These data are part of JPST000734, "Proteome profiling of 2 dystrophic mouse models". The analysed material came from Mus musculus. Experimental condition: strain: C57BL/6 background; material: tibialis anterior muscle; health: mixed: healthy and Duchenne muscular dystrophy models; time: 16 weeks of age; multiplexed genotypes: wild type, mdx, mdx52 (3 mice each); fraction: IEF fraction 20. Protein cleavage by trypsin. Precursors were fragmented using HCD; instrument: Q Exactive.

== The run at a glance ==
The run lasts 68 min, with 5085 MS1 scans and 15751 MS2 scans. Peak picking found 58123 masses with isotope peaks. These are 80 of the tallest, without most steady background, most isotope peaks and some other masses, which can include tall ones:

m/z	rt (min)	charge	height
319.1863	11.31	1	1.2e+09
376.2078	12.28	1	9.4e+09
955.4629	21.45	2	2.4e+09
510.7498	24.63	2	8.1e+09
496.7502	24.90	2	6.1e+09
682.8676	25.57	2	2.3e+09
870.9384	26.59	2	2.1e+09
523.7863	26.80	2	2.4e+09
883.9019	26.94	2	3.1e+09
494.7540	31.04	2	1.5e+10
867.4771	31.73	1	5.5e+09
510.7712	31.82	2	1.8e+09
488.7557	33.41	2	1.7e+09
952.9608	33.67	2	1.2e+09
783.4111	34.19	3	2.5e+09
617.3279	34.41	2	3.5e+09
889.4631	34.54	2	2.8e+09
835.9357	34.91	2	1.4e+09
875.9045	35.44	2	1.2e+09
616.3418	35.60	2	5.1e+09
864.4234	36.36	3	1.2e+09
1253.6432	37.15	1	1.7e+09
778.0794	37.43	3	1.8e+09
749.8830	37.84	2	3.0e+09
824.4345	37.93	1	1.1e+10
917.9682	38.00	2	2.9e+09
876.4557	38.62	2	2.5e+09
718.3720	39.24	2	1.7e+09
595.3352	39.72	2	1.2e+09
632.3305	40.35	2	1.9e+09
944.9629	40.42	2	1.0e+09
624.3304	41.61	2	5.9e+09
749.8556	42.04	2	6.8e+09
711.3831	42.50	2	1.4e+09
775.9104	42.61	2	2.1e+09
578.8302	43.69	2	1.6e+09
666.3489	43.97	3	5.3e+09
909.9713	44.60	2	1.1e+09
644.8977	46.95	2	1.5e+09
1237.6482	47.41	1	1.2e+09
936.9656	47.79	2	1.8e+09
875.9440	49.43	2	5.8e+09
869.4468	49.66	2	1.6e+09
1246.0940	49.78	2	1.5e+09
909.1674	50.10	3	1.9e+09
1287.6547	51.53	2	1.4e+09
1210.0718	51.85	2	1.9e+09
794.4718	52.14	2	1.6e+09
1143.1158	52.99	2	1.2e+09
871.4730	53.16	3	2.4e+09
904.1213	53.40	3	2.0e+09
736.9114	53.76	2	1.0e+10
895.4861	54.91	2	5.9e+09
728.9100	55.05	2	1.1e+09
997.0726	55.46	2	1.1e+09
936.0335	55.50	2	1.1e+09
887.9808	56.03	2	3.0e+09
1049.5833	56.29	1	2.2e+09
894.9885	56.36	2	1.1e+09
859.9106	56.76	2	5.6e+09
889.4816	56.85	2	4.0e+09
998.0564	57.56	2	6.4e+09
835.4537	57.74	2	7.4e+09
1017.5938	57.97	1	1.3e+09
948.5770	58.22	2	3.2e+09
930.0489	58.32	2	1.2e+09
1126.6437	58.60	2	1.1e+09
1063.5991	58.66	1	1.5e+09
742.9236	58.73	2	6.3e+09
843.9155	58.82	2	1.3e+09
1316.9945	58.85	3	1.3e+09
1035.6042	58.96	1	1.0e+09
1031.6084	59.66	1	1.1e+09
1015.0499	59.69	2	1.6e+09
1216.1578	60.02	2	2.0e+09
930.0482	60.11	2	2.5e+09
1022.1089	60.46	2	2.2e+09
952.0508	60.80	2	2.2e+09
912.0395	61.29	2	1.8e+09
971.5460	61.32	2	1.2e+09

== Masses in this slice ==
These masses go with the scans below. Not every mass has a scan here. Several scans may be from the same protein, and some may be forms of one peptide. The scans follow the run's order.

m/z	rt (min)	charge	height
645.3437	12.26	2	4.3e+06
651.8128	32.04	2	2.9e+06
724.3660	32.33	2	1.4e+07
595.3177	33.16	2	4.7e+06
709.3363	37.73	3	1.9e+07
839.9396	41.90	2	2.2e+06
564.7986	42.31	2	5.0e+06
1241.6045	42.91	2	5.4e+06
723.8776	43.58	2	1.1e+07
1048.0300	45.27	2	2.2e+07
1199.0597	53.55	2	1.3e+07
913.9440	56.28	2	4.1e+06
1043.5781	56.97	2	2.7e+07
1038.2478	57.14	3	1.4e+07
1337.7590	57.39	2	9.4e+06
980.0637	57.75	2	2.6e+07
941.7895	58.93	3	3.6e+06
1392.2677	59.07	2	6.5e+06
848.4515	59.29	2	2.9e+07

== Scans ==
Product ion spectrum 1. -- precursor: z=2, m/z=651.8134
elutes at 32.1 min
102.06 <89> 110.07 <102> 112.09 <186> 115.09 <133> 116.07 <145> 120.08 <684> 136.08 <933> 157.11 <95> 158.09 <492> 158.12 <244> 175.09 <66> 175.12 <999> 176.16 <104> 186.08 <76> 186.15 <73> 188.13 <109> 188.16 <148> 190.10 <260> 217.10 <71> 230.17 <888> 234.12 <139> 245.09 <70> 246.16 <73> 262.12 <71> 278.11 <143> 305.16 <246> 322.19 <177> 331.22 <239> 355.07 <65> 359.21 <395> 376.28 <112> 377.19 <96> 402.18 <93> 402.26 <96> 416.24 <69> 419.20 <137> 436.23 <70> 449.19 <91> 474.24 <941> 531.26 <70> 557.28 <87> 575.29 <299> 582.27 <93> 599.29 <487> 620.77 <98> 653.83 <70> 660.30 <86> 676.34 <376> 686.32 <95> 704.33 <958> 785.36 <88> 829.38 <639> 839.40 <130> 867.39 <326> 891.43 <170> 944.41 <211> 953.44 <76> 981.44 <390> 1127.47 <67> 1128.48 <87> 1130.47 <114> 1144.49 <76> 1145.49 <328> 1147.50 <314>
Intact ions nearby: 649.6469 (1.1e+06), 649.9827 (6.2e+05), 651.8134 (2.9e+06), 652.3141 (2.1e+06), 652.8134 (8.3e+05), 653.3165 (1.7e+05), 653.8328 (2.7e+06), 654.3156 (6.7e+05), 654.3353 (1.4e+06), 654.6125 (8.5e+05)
Rank 1: (tmt)-EN(deam)TEYNFR [0.99]
From: Titin (Ttn, A2ASS6)
Ion assignments: 175.12 -> y1, 704.33 -> b4, 474.24 -> b2, 136.08 -> imm Y, 230.17 -> intact tag, 120.08 -> imm F, 829.38 -> y6, 158.09 -> y1-NH3, 599.29 -> y4, 359.21 -> b1, 981.44 -> b6, 676.34 -> a4, 867.39 -> b5, 575.29 -> b3, 305.16 -> y2-NH3, 331.22 -> a1, 944.41 -> y7, 112.09 -> imm R-NH3, 322.19 -> y2, 278.11 -> int YN, 234.12 -> int NF-CO, 419.20 -> y3-NH3, 839.40 -> a5, 157.11 -> y1-H2O, 686.32 -> b4-H2O, 582.27 -> y4-NH3, 102.06 -> imm E, 557.28 -> b3-H2O, 953.44 -> a6, 262.12 -> int NF, 436.23 -> y3

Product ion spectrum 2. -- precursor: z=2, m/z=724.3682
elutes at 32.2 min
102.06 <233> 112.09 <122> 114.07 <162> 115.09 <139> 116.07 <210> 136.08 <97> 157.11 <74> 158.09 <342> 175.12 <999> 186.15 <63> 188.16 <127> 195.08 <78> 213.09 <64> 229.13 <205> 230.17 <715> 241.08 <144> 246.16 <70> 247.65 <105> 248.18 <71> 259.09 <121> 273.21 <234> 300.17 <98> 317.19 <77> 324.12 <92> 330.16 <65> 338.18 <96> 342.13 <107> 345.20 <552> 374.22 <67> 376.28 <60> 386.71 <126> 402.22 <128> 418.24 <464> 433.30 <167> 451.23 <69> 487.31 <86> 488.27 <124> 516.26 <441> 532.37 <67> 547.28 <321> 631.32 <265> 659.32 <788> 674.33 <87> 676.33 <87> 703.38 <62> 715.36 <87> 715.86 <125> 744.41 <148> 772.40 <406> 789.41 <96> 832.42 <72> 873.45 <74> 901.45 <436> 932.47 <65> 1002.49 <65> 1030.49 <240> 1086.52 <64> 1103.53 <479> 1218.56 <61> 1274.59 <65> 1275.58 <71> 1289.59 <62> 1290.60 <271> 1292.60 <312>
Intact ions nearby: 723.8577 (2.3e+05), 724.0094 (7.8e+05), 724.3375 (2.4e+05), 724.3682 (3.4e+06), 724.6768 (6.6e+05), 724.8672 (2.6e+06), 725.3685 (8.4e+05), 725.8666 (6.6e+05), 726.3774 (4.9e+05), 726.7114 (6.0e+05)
Rank 1: (tmt)-DGNE(me)LEETAAR [0.90]
From: Titin (Ttn, A2ASS6)
Ion assignments: 175.12 -> y1, 659.32 -> b4, 230.17 -> intact tag, 345.20 -> b1, 1103.53 -> y10, 418.24 -> y4, 516.26 -> b3, 901.45 -> b6, 772.40 -> b5, 158.09 -> y1-NH3, 547.28 -> y5, 631.32 -> a4, 1030.49 -> b7, 102.06 -> imm E, 229.13 -> y2-NH3, 744.41 -> a5, 241.08 -> int EE-H2O, 402.22 -> b2, 715.86 -> prec-NH3++, 488.27 -> a3, 112.09 -> imm R-NH3, 259.09 -> int EE, 300.17 -> y3-NH3, 789.41 -> y7, 715.36 -> prec-H2O++, 676.33 -> y6, 317.19 -> y3, 873.45 -> a6, 157.11 -> y1-H2O, 246.16 -> y2, 932.47 -> y8, 1002.49 -> a7, 1086.52 -> y10-NH3

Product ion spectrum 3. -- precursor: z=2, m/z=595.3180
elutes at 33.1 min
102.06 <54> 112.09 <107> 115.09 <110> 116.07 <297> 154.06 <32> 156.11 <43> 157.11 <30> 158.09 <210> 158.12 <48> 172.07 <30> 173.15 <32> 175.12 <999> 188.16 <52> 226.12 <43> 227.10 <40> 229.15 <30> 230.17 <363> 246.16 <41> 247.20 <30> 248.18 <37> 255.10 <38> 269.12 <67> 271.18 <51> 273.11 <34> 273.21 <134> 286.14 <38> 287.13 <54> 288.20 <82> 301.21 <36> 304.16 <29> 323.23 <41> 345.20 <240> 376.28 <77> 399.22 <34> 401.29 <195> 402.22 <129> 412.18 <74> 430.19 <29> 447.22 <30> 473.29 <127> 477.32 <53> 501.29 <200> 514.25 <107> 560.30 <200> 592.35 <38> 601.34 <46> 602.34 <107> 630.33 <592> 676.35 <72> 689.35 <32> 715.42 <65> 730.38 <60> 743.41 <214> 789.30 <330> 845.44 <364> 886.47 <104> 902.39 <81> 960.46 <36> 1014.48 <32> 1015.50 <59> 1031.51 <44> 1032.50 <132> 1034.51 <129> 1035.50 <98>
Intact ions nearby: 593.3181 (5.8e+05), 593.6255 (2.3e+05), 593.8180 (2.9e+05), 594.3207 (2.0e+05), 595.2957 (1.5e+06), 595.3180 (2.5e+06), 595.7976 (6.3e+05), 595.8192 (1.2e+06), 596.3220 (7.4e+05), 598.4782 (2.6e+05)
Rank 1: (tmt)-DGVEIE(me)ER [0.90]
From: Titin (Ttn, A2ASS6)
Ion assignments: 175.12 -> y1, 630.33 -> b4, 845.44 -> y7, 230.17 -> intact tag, 345.20 -> b1, 743.41 -> b5, 158.09 -> y1-NH3, 501.29 -> b3, 560.30 -> y4, 402.22 -> b2, 473.29 -> a3, 112.09 -> imm R-NH3, 602.34 -> a4, 886.47 -> b6, 715.42 -> a5, 287.13 -> y2-NH3, 102.06 -> imm E, 286.14 -> int GVE, 255.10 -> int E(me)E-H2O, 399.22 -> int GVEI, 273.11 -> int E(me)E, 689.35 -> y5, 157.11 -> y1-H2O, 447.22 -> y3, 304.16 -> y2, 430.19 -> y3-NH3

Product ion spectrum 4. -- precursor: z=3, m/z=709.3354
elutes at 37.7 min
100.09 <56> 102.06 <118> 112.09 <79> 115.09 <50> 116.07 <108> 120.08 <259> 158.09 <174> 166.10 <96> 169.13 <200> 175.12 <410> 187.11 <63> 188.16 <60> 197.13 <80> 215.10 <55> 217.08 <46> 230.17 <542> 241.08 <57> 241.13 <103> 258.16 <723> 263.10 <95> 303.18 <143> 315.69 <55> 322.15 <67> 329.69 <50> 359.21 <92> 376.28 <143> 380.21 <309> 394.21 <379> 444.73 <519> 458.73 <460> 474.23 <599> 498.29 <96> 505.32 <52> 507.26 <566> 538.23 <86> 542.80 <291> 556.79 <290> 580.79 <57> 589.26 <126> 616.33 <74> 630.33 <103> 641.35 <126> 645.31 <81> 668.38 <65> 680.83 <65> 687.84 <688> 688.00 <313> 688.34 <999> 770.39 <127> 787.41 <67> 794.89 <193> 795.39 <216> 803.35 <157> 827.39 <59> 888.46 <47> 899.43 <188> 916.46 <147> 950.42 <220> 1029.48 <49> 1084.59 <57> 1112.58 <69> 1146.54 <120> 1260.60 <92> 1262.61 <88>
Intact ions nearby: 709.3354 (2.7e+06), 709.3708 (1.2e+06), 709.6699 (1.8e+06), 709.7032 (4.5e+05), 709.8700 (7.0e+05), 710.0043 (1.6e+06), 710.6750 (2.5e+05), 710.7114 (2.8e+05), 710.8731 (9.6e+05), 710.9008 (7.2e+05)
Rank 1: (tmt)-ERE(me)EEPVFDVDSEM(ox)R [0.90]
From: Titin (Ttn, A2ASS6)
Ion assignments: 688.34 -> b9++ iso1, 258.16 -> y2-CH4SO, 687.84 -> b9++, 474.23 -> y4-CH4SO, 507.26 -> b6++, 230.17 -> intact tag, 458.73 -> b5++, 175.12 -> y1, 394.21 -> b4++, 688.00 -> prec-CH4SO+++, 556.79 -> b7++, 120.08 -> imm F, 950.42 -> y8-CH4SO, 795.39 -> b11++ iso1, 169.13 -> int PV-CO, 794.89 -> b11++, 899.43 -> b5-NH3, 158.09 -> y1-NH3, 803.35 -> y7-CH4SO, 916.46 -> b5, 770.39 -> b4-NH3, 641.35 -> b3-NH3, 589.26 -> y5-CH4SO, 1146.54 -> y10-CH4SO, 102.06 -> imm E, 630.33 -> b8++, 498.29 -> b2-NH3, 263.10 -> int FD, 359.21 -> b1, 538.23 -> y4, 197.13 -> int PV, 112.09 -> imm R-NH3, 1112.58 -> b7, 322.15 -> y2, 787.41 -> b4, 187.11 -> int DV-CO, 1084.59 -> a7, 215.10 -> int DV, 329.69 -> b3++, 888.46 -> a5, 217.08 -> int SE

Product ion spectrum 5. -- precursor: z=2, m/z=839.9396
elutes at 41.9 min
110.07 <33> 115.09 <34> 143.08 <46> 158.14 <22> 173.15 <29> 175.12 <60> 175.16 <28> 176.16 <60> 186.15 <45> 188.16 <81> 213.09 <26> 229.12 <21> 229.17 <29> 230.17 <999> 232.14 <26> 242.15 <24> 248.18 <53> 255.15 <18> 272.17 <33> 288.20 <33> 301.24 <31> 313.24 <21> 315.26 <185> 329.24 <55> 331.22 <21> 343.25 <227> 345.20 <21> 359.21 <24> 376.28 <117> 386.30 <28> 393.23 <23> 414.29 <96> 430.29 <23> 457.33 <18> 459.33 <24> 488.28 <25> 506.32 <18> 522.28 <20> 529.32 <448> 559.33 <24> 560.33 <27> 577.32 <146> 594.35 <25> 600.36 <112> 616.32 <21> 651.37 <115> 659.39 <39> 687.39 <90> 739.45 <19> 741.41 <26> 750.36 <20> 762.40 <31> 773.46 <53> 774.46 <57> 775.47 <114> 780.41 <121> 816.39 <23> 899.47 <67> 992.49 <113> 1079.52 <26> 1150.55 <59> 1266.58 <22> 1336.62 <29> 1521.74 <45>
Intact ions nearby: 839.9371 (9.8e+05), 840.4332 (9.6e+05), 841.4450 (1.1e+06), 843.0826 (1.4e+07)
Rank 1: (tmt)-IADASPDEGW(diox)K(tmt) [0.90]
From: Titin (Ttn, A2ASS6)
Ion assignments: 230.17 -> intact tag, 529.32 -> b3, 343.25 -> b1, 315.26 -> a1, 577.32 -> y2-NH3, 780.41 -> y4, 376.28 -> y1, 651.37 -> y3, 992.49 -> y6, 600.36 -> b4, 414.29 -> b2, 687.39 -> b5, 899.47 -> b7, 1150.55 -> y8, 659.39 -> a5, 762.40 -> y4-H2O, 1336.62 -> y10, 386.30 -> a2, 1079.52 -> y7, 213.09 -> int PD, 594.35 -> y2

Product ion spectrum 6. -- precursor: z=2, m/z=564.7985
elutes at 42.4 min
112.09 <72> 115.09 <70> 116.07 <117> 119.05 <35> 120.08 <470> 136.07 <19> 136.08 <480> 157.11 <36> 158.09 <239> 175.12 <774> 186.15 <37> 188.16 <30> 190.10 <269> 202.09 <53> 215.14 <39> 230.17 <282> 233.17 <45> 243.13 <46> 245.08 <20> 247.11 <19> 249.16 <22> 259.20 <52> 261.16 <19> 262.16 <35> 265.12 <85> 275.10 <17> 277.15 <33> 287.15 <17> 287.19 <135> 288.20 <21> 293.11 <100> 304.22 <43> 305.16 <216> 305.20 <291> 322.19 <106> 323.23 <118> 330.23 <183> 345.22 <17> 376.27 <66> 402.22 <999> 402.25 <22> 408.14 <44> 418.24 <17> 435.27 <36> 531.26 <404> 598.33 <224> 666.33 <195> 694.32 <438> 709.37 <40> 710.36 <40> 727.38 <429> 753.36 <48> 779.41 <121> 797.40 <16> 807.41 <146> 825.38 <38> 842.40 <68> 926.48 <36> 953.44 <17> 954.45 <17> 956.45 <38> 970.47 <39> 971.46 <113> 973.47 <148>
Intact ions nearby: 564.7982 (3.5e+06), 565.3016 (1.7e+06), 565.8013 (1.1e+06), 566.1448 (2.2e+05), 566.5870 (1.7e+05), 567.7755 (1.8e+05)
Rank 1: (tmt)-GN(deam)EYIFR [0.50]; alternatively (tmt)-GN(deam)EYLFR [0.50]
These differ only by I and L, which have the same mass.
From: Titin (Ttn, A2ASS6)
Ion assignments under the best match: 402.22 -> b2, 175.12 -> y1, 136.08 -> imm Y, 120.08 -> imm F, 694.32 -> b4, 727.38 -> y5, 531.26 -> b3, 230.17 -> intact tag, 158.09 -> y1-NH3, 598.33 -> y4, 305.16 -> y2-NH3, 666.33 -> a4, 807.41 -> b5, 287.19 -> b1, 779.41 -> a5, 322.19 -> y2, 293.11 -> int EY, 265.12 -> int EY-CO, 112.09 -> imm R-NH3, 842.40 -> y6, 259.20 -> a1, 233.17 -> int IF-CO, 408.14 -> int N(deam)EY, 709.37 -> y5-H2O, 825.38 -> y6-NH3, 435.27 -> y3, 157.11 -> y1-H2O, 277.15 -> int YI, 249.16 -> int YI-CO, 245.08 -> int N(deam)E, 261.16 -> int IF, 418.24 -> y3-NH3, 275.10 -> int EY-H2O

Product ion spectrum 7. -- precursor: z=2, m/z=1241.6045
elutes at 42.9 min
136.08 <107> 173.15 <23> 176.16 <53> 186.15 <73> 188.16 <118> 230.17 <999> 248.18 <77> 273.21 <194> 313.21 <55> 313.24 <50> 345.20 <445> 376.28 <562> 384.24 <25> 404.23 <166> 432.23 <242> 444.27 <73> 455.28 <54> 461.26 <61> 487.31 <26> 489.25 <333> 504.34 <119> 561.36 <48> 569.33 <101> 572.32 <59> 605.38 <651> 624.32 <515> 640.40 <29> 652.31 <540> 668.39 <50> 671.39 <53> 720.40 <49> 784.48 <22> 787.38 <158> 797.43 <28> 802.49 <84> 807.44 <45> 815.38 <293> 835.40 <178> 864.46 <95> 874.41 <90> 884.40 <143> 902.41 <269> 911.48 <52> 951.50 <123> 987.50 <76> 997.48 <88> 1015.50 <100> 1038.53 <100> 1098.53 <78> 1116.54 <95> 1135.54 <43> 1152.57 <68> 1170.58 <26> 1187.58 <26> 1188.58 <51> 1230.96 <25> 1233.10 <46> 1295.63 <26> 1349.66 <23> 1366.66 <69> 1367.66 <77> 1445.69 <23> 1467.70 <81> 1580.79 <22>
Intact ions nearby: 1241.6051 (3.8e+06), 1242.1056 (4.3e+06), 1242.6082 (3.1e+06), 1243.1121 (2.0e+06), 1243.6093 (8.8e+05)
Rank 1: (tmt)-DSGYYSLTAE(me)NSSGSDTQK(tmt) [0.90]
From: Titin (Ttn, A2ASS6)
Ion assignments: 230.17 -> intact tag, 605.38 -> y3, 376.28 -> y1, 652.31 -> b4, 624.32 -> a4, 345.20 -> b1, 489.25 -> b3, 815.38 -> b5, 902.41 -> b6, 432.23 -> b2, 404.23 -> a2, 787.38 -> a5, 884.40 -> b6-H2O, 951.50 -> y7, 504.34 -> y2, 136.08 -> imm Y, 1015.50 -> b7, 1038.53 -> y8, 1116.54 -> b8, 864.46 -> y6, 874.41 -> a6, 997.48 -> y16++, 1467.70 -> y12, 1098.53 -> b8-H2O, 1367.66 -> y11 iso1, 987.50 -> a7, 1366.66 -> y11, 1152.57 -> y9, 461.26 -> a3, 720.40 -> y4, 1233.10 -> prec-NH3++, 807.44 -> y5, 1135.54 -> y9-NH3, 487.31 -> y2-NH3, 1295.63 -> y10, 1187.58 -> b9, 1580.79 -> y13

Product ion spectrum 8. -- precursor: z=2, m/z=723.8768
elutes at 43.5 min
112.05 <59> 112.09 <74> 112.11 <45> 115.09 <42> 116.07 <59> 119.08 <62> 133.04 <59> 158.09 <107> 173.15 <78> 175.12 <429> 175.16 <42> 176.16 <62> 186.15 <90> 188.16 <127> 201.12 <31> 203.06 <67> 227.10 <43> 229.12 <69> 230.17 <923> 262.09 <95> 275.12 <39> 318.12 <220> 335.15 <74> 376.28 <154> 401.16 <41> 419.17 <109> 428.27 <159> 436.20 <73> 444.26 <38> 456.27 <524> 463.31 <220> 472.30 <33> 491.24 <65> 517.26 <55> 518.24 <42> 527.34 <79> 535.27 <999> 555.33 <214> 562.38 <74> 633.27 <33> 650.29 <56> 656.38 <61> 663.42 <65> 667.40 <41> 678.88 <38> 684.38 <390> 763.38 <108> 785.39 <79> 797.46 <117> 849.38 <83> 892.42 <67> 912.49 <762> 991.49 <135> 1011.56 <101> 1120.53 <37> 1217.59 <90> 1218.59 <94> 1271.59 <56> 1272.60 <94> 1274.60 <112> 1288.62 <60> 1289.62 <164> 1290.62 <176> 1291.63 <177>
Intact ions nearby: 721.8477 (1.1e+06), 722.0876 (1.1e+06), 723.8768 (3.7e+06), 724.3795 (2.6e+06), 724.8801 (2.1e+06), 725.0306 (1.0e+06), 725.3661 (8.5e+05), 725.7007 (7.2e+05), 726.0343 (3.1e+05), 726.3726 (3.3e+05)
Rank 1: (tmt)-PEVELDVTC(cam)R [0.99]
From: Titin (Ttn, A2ASS6)
Ion assignments: 535.27 -> y4, 230.17 -> intact tag, 912.49 -> b6, 456.27 -> b2, 175.12 -> y1, 684.38 -> b4, 318.12 -> y2-NH3, 555.33 -> b3, 428.27 -> a2, 991.49 -> y8, 797.46 -> b5, 419.17 -> y3-NH3, 763.38 -> y6, 158.09 -> y1-NH3, 1011.56 -> b7, 262.09 -> int TC(cam), 527.34 -> a3, 112.09 -> imm R-NH3, 335.15 -> y2, 436.20 -> y3, 229.12 -> int EV, 892.42 -> y7, 656.38 -> a4, 133.04 -> imm C(cam), 650.29 -> y5, 517.26 -> y4-H2O, 518.24 -> y4-NH3, 1120.53 -> y9, 633.27 -> y5-NH3, 201.12 -> int VT

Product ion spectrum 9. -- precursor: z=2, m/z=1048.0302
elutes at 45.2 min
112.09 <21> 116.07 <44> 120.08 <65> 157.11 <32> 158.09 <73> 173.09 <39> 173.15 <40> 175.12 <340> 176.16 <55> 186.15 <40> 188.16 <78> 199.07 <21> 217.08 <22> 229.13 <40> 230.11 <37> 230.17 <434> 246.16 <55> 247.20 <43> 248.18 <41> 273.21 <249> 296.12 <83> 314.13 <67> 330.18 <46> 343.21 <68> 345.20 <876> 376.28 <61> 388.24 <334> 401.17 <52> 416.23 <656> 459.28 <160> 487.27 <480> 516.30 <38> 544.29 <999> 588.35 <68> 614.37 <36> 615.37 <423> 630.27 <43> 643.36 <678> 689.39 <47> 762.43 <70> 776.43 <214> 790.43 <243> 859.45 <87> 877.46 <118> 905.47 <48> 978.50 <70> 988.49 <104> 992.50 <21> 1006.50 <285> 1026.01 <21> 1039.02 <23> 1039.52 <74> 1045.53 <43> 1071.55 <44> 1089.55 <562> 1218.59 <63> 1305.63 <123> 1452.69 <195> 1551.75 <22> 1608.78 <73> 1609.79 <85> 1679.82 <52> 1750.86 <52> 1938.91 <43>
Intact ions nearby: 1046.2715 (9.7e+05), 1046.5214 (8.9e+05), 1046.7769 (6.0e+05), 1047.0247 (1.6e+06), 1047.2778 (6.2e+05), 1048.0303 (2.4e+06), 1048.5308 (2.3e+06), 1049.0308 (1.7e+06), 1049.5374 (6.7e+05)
Rank 1: (tmt)-N(deam)AAGVFSEPSESTGAITAR [0.99]
From: Titin (Ttn, A2ASS6)
Ion assignments: 544.29 -> b4, 345.20 -> b1, 643.36 -> b5, 416.23 -> b2, 1089.55 -> y11, 487.27 -> b3, 230.17 -> intact tag, 615.37 -> a5, 175.12 -> y1, 388.24 -> a2, 1006.50 -> b8, 790.43 -> b6, 776.43 -> y8, 1452.69 -> y14, 459.28 -> a3, 1305.63 -> y13, 877.46 -> b7, 988.49 -> b8-H2O, 859.45 -> b7-H2O, 1609.79 -> y16 iso1, 296.12 -> int SEP-H2O, 1039.52 -> prec-NH3++, 1608.78 -> y16, 158.09 -> y1-NH3, 762.43 -> a6, 978.50 -> a8, 588.35 -> y6, 314.13 -> int SEP, 120.08 -> imm F, 1218.59 -> y12, 246.16 -> y2, 1750.86 -> y18, 401.17 -> int SEPS, 1679.82 -> y17, 905.47 -> y9, 689.39 -> y7, 330.18 -> y3-NH3, 1071.55 -> y11-H2O, 229.13 -> y2-NH3, 173.09 -> int TA, 516.30 -> a4, 230.11 -> int TGA, 157.11 -> y1-H2O, 1039.02 -> prec-H2O++, 1551.75 -> y15, 217.08 -> int SE, 199.07 -> int SE-H2O, 112.09 -> imm R-NH3, 992.50 -> y10

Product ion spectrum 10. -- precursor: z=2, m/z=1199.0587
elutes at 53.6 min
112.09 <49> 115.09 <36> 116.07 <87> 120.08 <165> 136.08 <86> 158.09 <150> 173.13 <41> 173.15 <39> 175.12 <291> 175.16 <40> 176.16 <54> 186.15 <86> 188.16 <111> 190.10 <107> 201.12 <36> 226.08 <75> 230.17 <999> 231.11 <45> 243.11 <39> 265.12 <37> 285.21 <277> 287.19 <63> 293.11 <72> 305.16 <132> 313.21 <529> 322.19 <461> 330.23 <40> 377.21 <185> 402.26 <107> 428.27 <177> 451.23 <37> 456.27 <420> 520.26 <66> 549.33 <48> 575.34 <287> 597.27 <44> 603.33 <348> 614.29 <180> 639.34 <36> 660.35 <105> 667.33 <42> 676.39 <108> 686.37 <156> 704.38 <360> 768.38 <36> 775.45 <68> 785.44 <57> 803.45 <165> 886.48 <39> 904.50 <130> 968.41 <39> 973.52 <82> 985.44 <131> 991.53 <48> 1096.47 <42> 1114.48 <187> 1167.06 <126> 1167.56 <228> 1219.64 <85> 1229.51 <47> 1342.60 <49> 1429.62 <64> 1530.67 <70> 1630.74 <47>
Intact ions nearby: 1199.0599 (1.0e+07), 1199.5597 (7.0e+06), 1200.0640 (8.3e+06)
Rank 1: (tmt)-M(ox)E(me)FTVTSLDENQEYEFR [0.90]
From: Titin (Ttn, A2ASS6)
Ion assignments: 230.17 -> intact tag, 322.19 -> y2, 456.27 -> b2-CH4SO, 704.38 -> b4-CH4SO, 603.33 -> b3-CH4SO, 175.12 -> y1, 1167.56 -> prec-CH4SO++ iso1, 1114.48 -> y8, 377.21 -> b1, 614.29 -> y4, 803.45 -> b5-CH4SO, 120.08 -> imm F, 158.09 -> y1-NH3, 305.16 -> y2-NH3, 985.44 -> y7, 904.50 -> b6-CH4SO, 1167.06 -> prec-CH4SO++, 136.08 -> imm Y, 1219.64 -> b9-CH4SO, 1530.67 -> y12, 520.26 -> b2, 1429.62 -> y11, 112.09 -> imm R-NH3, 1342.60 -> y10, 991.53 -> b7-CH4SO, 1229.51 -> y9, 597.27 -> y4-NH3, 667.33 -> b3, 1096.47 -> y8-H2O, 968.41 -> y7-NH3, 451.23 -> y3, 768.38 -> b4, 639.34 -> a3

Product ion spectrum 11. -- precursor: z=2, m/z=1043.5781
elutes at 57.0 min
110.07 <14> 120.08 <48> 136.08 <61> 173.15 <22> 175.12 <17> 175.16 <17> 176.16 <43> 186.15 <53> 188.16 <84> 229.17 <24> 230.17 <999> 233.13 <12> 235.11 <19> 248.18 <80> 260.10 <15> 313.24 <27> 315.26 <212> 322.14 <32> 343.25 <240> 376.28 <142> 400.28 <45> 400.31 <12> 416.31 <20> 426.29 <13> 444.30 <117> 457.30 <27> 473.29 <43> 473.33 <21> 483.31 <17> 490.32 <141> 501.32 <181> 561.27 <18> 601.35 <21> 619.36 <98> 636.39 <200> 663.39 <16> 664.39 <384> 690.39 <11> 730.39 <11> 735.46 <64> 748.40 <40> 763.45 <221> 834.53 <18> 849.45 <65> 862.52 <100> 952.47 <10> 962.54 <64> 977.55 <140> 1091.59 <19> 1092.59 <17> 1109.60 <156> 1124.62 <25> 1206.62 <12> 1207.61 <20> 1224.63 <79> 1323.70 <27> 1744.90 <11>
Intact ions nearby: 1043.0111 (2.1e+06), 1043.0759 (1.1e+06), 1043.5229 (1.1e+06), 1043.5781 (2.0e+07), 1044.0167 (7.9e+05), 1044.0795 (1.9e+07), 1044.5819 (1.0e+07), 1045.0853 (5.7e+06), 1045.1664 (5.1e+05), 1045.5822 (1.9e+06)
Rank 1: (tmt)-ITGYVVDFLTEENK(tmt) [0.99]
From: Titin (Ttn, A2ASS6)
Ion assignments: 230.17 -> intact tag, 664.39 -> b4, 343.25 -> b1, 763.45 -> b5, 315.26 -> a1, 636.39 -> a4, 501.32 -> b3, 1109.60 -> y7, 376.28 -> y1, 490.32 -> y2, 977.55 -> b7, 444.30 -> b2, 862.52 -> b6, 619.36 -> y3, 1224.63 -> y8, 849.45 -> y5, 962.54 -> y6, 735.46 -> a5, 136.08 -> imm Y, 120.08 -> imm F, 473.29 -> y2-NH3, 748.40 -> y4, 322.14 -> int TGY, 1323.70 -> y9, 1124.62 -> b8, 473.33 -> a3, 601.35 -> y3-H2O, 416.31 -> a2, 1207.61 -> y8-NH3, 1091.59 -> y7-H2O, 834.53 -> a6, 1092.59 -> y7-NH3, 483.31 -> b3-H2O, 426.29 -> b2-H2O, 1206.62 -> y8-H2O, 730.39 -> y4-H2O

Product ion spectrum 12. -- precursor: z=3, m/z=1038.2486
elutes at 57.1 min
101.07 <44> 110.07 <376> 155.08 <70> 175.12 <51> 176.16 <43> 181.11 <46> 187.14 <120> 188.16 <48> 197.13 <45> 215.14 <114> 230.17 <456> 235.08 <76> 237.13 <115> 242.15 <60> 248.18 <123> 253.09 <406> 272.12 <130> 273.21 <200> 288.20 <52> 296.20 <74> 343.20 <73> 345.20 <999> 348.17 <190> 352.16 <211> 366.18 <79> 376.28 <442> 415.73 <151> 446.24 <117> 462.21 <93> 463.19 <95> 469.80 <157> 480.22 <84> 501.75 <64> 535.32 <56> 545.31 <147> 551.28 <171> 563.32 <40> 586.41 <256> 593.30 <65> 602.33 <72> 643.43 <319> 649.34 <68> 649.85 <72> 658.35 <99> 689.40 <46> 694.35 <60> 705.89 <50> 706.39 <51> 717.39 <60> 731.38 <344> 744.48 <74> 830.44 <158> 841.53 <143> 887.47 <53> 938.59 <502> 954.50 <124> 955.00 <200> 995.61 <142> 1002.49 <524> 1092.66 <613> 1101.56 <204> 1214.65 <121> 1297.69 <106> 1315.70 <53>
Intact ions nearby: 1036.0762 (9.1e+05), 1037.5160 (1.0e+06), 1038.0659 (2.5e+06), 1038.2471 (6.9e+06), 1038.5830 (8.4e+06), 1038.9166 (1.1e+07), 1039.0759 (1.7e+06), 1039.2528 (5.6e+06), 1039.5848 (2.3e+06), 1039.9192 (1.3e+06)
Rank 1: (tmt)-N(deam)TVGEVGDVITIQVHDIPGPPTGPIK(tmt) [0.99]
From: Titin (Ttn, A2ASS6)
Ion assignments: 345.20 -> b1, 1092.66 -> y9, 1002.49 -> b8, 938.59 -> y7, 230.17 -> intact tag, 376.28 -> y1, 253.09 -> int HD, 110.07 -> imm H, 731.38 -> b5, 643.43 -> y4, 586.41 -> y3, 352.16 -> int VHD, 1101.56 -> b9, 955.00 -> b16++ iso1, 830.44 -> b6, 469.80 -> y7++, 545.31 -> b3, 841.53 -> y6, 995.61 -> y8, 272.12 -> int VGD, 954.50 -> b16++, 1214.65 -> b10, 187.14 -> int IT-CO, 446.24 -> b2, 237.13 -> int VH, 215.14 -> int IT, 1297.69 -> b11-H2O, 480.22 -> int QVHD, 366.18 -> int HDI, 744.48 -> y5, 343.20 -> int TIQ, 602.33 -> b4, 155.08 -> int PG, 242.15 -> int IQ, 1315.70 -> b11, 887.47 -> b7, 197.13 -> int IT-H2O, 101.07 -> imm Q, 563.32 -> int PPTGPI

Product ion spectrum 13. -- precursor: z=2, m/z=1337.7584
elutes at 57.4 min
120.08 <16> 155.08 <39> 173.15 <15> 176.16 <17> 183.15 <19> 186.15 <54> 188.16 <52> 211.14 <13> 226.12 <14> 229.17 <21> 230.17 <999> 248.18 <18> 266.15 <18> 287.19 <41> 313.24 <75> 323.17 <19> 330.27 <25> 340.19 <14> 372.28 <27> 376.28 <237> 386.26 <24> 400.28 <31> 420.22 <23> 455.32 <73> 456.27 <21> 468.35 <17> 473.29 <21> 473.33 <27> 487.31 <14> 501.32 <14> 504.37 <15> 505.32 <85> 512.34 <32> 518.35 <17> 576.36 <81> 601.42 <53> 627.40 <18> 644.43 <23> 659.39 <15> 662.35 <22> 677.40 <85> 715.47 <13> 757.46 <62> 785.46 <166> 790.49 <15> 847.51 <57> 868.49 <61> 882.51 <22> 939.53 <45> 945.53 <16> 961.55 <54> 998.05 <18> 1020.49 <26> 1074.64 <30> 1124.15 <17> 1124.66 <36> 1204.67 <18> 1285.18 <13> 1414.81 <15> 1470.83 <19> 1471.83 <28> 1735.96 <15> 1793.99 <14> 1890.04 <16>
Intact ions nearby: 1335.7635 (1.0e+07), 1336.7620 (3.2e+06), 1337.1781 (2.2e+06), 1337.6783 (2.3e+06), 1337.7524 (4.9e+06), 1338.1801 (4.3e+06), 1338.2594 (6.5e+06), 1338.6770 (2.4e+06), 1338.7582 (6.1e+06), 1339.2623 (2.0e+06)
Rank 1: (tmt)-VLDK(succ)PGPPAGPLEINGLTAEK(tmt) [0.90]
From: Titin (Ttn, A2ASS6)
Ion assignments: 230.17 -> intact tag, 376.28 -> y1, 785.46 -> b4, 505.32 -> y2, 677.40 -> y4, 576.36 -> y3, 757.46 -> a4, 868.49 -> y15++, 847.51 -> y6, 961.55 -> y7, 939.53 -> b6, 1074.64 -> y8, 1471.83 -> b12, 420.22 -> int PGPPA, 882.51 -> b5, 323.17 -> int GPPA, 1470.83 -> y12, 1204.67 -> b9, 266.15 -> int PPA, 945.53 -> y17++, 1890.04 -> y17, 659.39 -> y4-H2O, 790.49 -> y5, 1735.96 -> y15, 340.19 -> int PLE, 226.12 -> int PAG, 487.31 -> y2-H2O

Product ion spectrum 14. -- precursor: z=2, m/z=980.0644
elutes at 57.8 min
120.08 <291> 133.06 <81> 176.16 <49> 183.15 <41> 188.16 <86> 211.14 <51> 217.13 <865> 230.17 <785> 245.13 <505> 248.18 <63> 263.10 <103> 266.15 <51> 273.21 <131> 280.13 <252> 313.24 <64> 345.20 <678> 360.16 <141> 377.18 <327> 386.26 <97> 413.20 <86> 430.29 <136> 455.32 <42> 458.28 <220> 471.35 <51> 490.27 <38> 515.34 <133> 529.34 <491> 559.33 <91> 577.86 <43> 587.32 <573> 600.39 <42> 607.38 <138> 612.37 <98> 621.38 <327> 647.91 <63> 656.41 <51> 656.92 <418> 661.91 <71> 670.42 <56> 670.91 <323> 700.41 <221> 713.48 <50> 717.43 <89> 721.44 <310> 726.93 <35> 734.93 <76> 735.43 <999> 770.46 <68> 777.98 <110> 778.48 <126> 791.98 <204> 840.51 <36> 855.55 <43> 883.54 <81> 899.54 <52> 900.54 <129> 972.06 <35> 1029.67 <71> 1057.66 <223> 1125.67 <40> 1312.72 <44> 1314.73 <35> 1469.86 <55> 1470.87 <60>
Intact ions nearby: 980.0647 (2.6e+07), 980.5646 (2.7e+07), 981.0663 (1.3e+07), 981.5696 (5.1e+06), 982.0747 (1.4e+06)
Rank 1: (tmt)-DIEIK(tmt)PSVELPFN [0.99]
From: Titin (Ttn, A2ASS6)
Ion assignments: 735.43 -> b9++, 217.13 -> int PF-CO, 230.17 -> intact tag, 345.20 -> b1, 587.32 -> b3, 245.13 -> int PF, 377.18 -> y3, 621.38 -> b7++, 670.91 -> b8++, 120.08 -> imm F, 280.13 -> y2, 1057.66 -> b5, 700.41 -> b4, 458.28 -> b2, 791.98 -> b10++, 360.16 -> y3-NH3, 430.29 -> a2, 263.10 -> y2-NH3, 612.37 -> b7-H2O++, 559.33 -> a3, 413.20 -> int PSVE, 133.06 -> y1, 1029.67 -> a5, 661.91 -> b8-H2O++, 1470.87 -> b9 iso1, 1469.86 -> b9, 211.14 -> int LP, 471.35 -> int IK(tmt), 713.48 -> int IEIK(tmt), 577.86 -> b6++, 600.39 -> int EIK(tmt), 455.32 -> int K(tmt)P, 183.15 -> int LP-CO, 490.27 -> y4, 840.51 -> b11++

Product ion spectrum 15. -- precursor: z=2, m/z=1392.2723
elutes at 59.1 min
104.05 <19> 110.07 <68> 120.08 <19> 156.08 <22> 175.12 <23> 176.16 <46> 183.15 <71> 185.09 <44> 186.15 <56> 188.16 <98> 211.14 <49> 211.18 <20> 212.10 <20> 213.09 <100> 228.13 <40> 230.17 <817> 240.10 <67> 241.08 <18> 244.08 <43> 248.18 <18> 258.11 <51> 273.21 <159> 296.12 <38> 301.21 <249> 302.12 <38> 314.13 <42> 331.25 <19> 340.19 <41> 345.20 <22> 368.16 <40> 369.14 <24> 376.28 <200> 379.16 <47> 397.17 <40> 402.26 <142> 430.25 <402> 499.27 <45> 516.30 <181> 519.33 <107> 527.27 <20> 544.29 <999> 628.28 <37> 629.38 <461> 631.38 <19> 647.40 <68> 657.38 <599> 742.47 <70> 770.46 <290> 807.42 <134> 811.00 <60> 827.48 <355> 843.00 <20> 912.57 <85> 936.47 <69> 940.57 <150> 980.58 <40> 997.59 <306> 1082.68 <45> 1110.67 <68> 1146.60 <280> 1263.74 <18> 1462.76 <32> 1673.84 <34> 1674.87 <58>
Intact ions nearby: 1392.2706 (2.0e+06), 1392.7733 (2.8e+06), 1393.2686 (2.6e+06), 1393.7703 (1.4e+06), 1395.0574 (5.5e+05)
Rank 1: (tmt)-AENIIGLGLPDTTIPIEC(cam)QE(me)K(tmt) [0.90]
From: Titin (Ttn, A2ASS6)
Ion assignments: 544.29 -> b3, 230.17 -> intact tag, 657.38 -> b4, 629.38 -> y3-H2O, 430.25 -> b2, 827.48 -> b6, 997.59 -> b8, 770.46 -> b5, 1146.60 -> y7, 301.21 -> b1, 376.28 -> y1, 516.30 -> a3, 273.21 -> a1, 940.57 -> b7, 402.26 -> a2, 807.42 -> y4, 519.33 -> y2, 213.09 -> int PD, 912.57 -> a7, 183.15 -> int LP-CO, 742.47 -> a5, 936.47 -> y5, 1110.67 -> b9, 647.40 -> y3, 211.14 -> int LP, 1082.68 -> a9, 185.09 -> int PD-CO, 314.13 -> int PDT, 340.19 -> int PIE, 228.13 -> int NI, 296.12 -> int PDT-H2O, 628.28 -> int PIEC(cam)Q, 527.27 -> b3-NH3

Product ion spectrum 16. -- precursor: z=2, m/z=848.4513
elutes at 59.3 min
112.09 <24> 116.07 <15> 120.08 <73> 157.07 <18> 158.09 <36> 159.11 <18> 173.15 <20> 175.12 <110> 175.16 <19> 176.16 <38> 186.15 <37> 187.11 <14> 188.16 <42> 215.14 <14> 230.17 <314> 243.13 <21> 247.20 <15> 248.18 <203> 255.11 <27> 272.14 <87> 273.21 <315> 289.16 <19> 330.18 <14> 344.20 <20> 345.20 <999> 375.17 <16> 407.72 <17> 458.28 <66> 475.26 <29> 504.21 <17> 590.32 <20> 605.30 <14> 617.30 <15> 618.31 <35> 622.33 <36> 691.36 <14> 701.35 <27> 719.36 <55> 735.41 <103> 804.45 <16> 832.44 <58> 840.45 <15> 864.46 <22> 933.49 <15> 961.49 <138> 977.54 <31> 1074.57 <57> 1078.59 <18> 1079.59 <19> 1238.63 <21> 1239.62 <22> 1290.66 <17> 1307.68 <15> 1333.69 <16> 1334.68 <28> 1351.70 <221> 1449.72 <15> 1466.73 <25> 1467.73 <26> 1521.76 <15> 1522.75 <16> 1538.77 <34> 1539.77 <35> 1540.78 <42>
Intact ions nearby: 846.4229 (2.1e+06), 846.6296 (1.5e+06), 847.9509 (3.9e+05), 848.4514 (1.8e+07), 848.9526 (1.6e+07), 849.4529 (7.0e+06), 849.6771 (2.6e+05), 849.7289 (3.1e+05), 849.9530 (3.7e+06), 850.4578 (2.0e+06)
Rank 1: (tmt)-N(deam)LC(cam)TLELFSVNR [0.99]
From: Titin (Ttn, A2ASS6)
Ion assignments: 345.20 -> b1, 230.17 -> intact tag, 1351.70 -> y11, 961.49 -> b6, 175.12 -> y1, 735.41 -> y6, 272.14 -> y2-NH3, 120.08 -> imm F, 458.28 -> b2, 832.44 -> b5, 1074.57 -> b7, 719.36 -> b4, 158.09 -> y1-NH3, 622.33 -> y5, 618.31 -> b3, 977.54 -> y8, 475.26 -> y4, 1334.68 -> y11-NH3, 701.35 -> b4-H2O, 112.09 -> imm R-NH3, 1239.62 -> y10 iso1, 864.46 -> y7, 1238.63 -> y10, 243.13 -> int LE, 590.32 -> a3, 1079.59 -> y9 iso1, 289.16 -> y2, 159.11 -> int SV-CO, 1078.59 -> y9, 1290.66 -> b9-H2O, 504.21 -> int C(cam)TLE, 1333.69 -> y11-H2O, 804.45 -> a5, 375.17 -> int LC(cam)T, 933.49 -> a6, 691.36 -> a4, 187.11 -> int SV, 215.14 -> int TL, 605.30 -> y5-NH3

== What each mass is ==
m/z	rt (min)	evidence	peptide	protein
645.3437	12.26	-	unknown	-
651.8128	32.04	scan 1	(tmt)-EN(deam)TEYNFR	Ttn
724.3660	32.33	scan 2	(tmt)-DGNE(me)LEETAAR	Ttn
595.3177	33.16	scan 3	(tmt)-DGVEIE(me)ER	Ttn
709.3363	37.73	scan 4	(tmt)-ERE(me)EEPVFDVDSEM(ox)R	Ttn
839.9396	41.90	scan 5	(tmt)-IADASPDEGW(diox)K(tmt)	Ttn
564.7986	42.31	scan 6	(tmt)-GN(deam)EYIFR (I or L uncertain)	Ttn
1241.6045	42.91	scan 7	(tmt)-DSGYYSLTAE(me)NSSGSDTQK(tmt)	Ttn
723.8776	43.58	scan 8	(tmt)-PEVELDVTC(cam)R	Ttn
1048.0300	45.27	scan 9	(tmt)-N(deam)AAGVFSEPSESTGAITAR	Ttn
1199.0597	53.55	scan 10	(tmt)-M(ox)E(me)FTVTSLDENQEYEFR	Ttn
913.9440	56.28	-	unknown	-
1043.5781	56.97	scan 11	(tmt)-ITGYVVDFLTEENK(tmt)	Ttn
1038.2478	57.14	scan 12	(tmt)-N(deam)TVGEVGDVITIQVHDIPGPPTGPIK(tmt)	Ttn
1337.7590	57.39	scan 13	(tmt)-VLDK(succ)PGPPAGPLEINGLTAEK(tmt)	Ttn
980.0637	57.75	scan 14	(tmt)-DIEIK(tmt)PSVELPFN	Ttn
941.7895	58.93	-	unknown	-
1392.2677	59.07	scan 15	(tmt)-AENIIGLGLPDTTIPIEC(cam)QE(me)K(tmt)	Ttn
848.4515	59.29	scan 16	(tmt)-N(deam)LC(cam)TLELFSVNR	Ttn

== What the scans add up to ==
- Scans 1, 2, 3, 4, 5, 6, 7, 8, 9, 10, 11, 12, 13, 14, 15 and 16: 16 peptides of Titin (Ttn, A2ASS6). These scans cover residues 19273-19293, 19695-19704, 20152-20158, 20328-20338, 20349-20365, 20754-20772, 21138-21149, 21704-21717, 22931-22956, 24306-24324, 26533-26543, 26859-26866, 27179-27191, 27615-27622, 27668-27688 and 27968-27982 of its 35213 residues.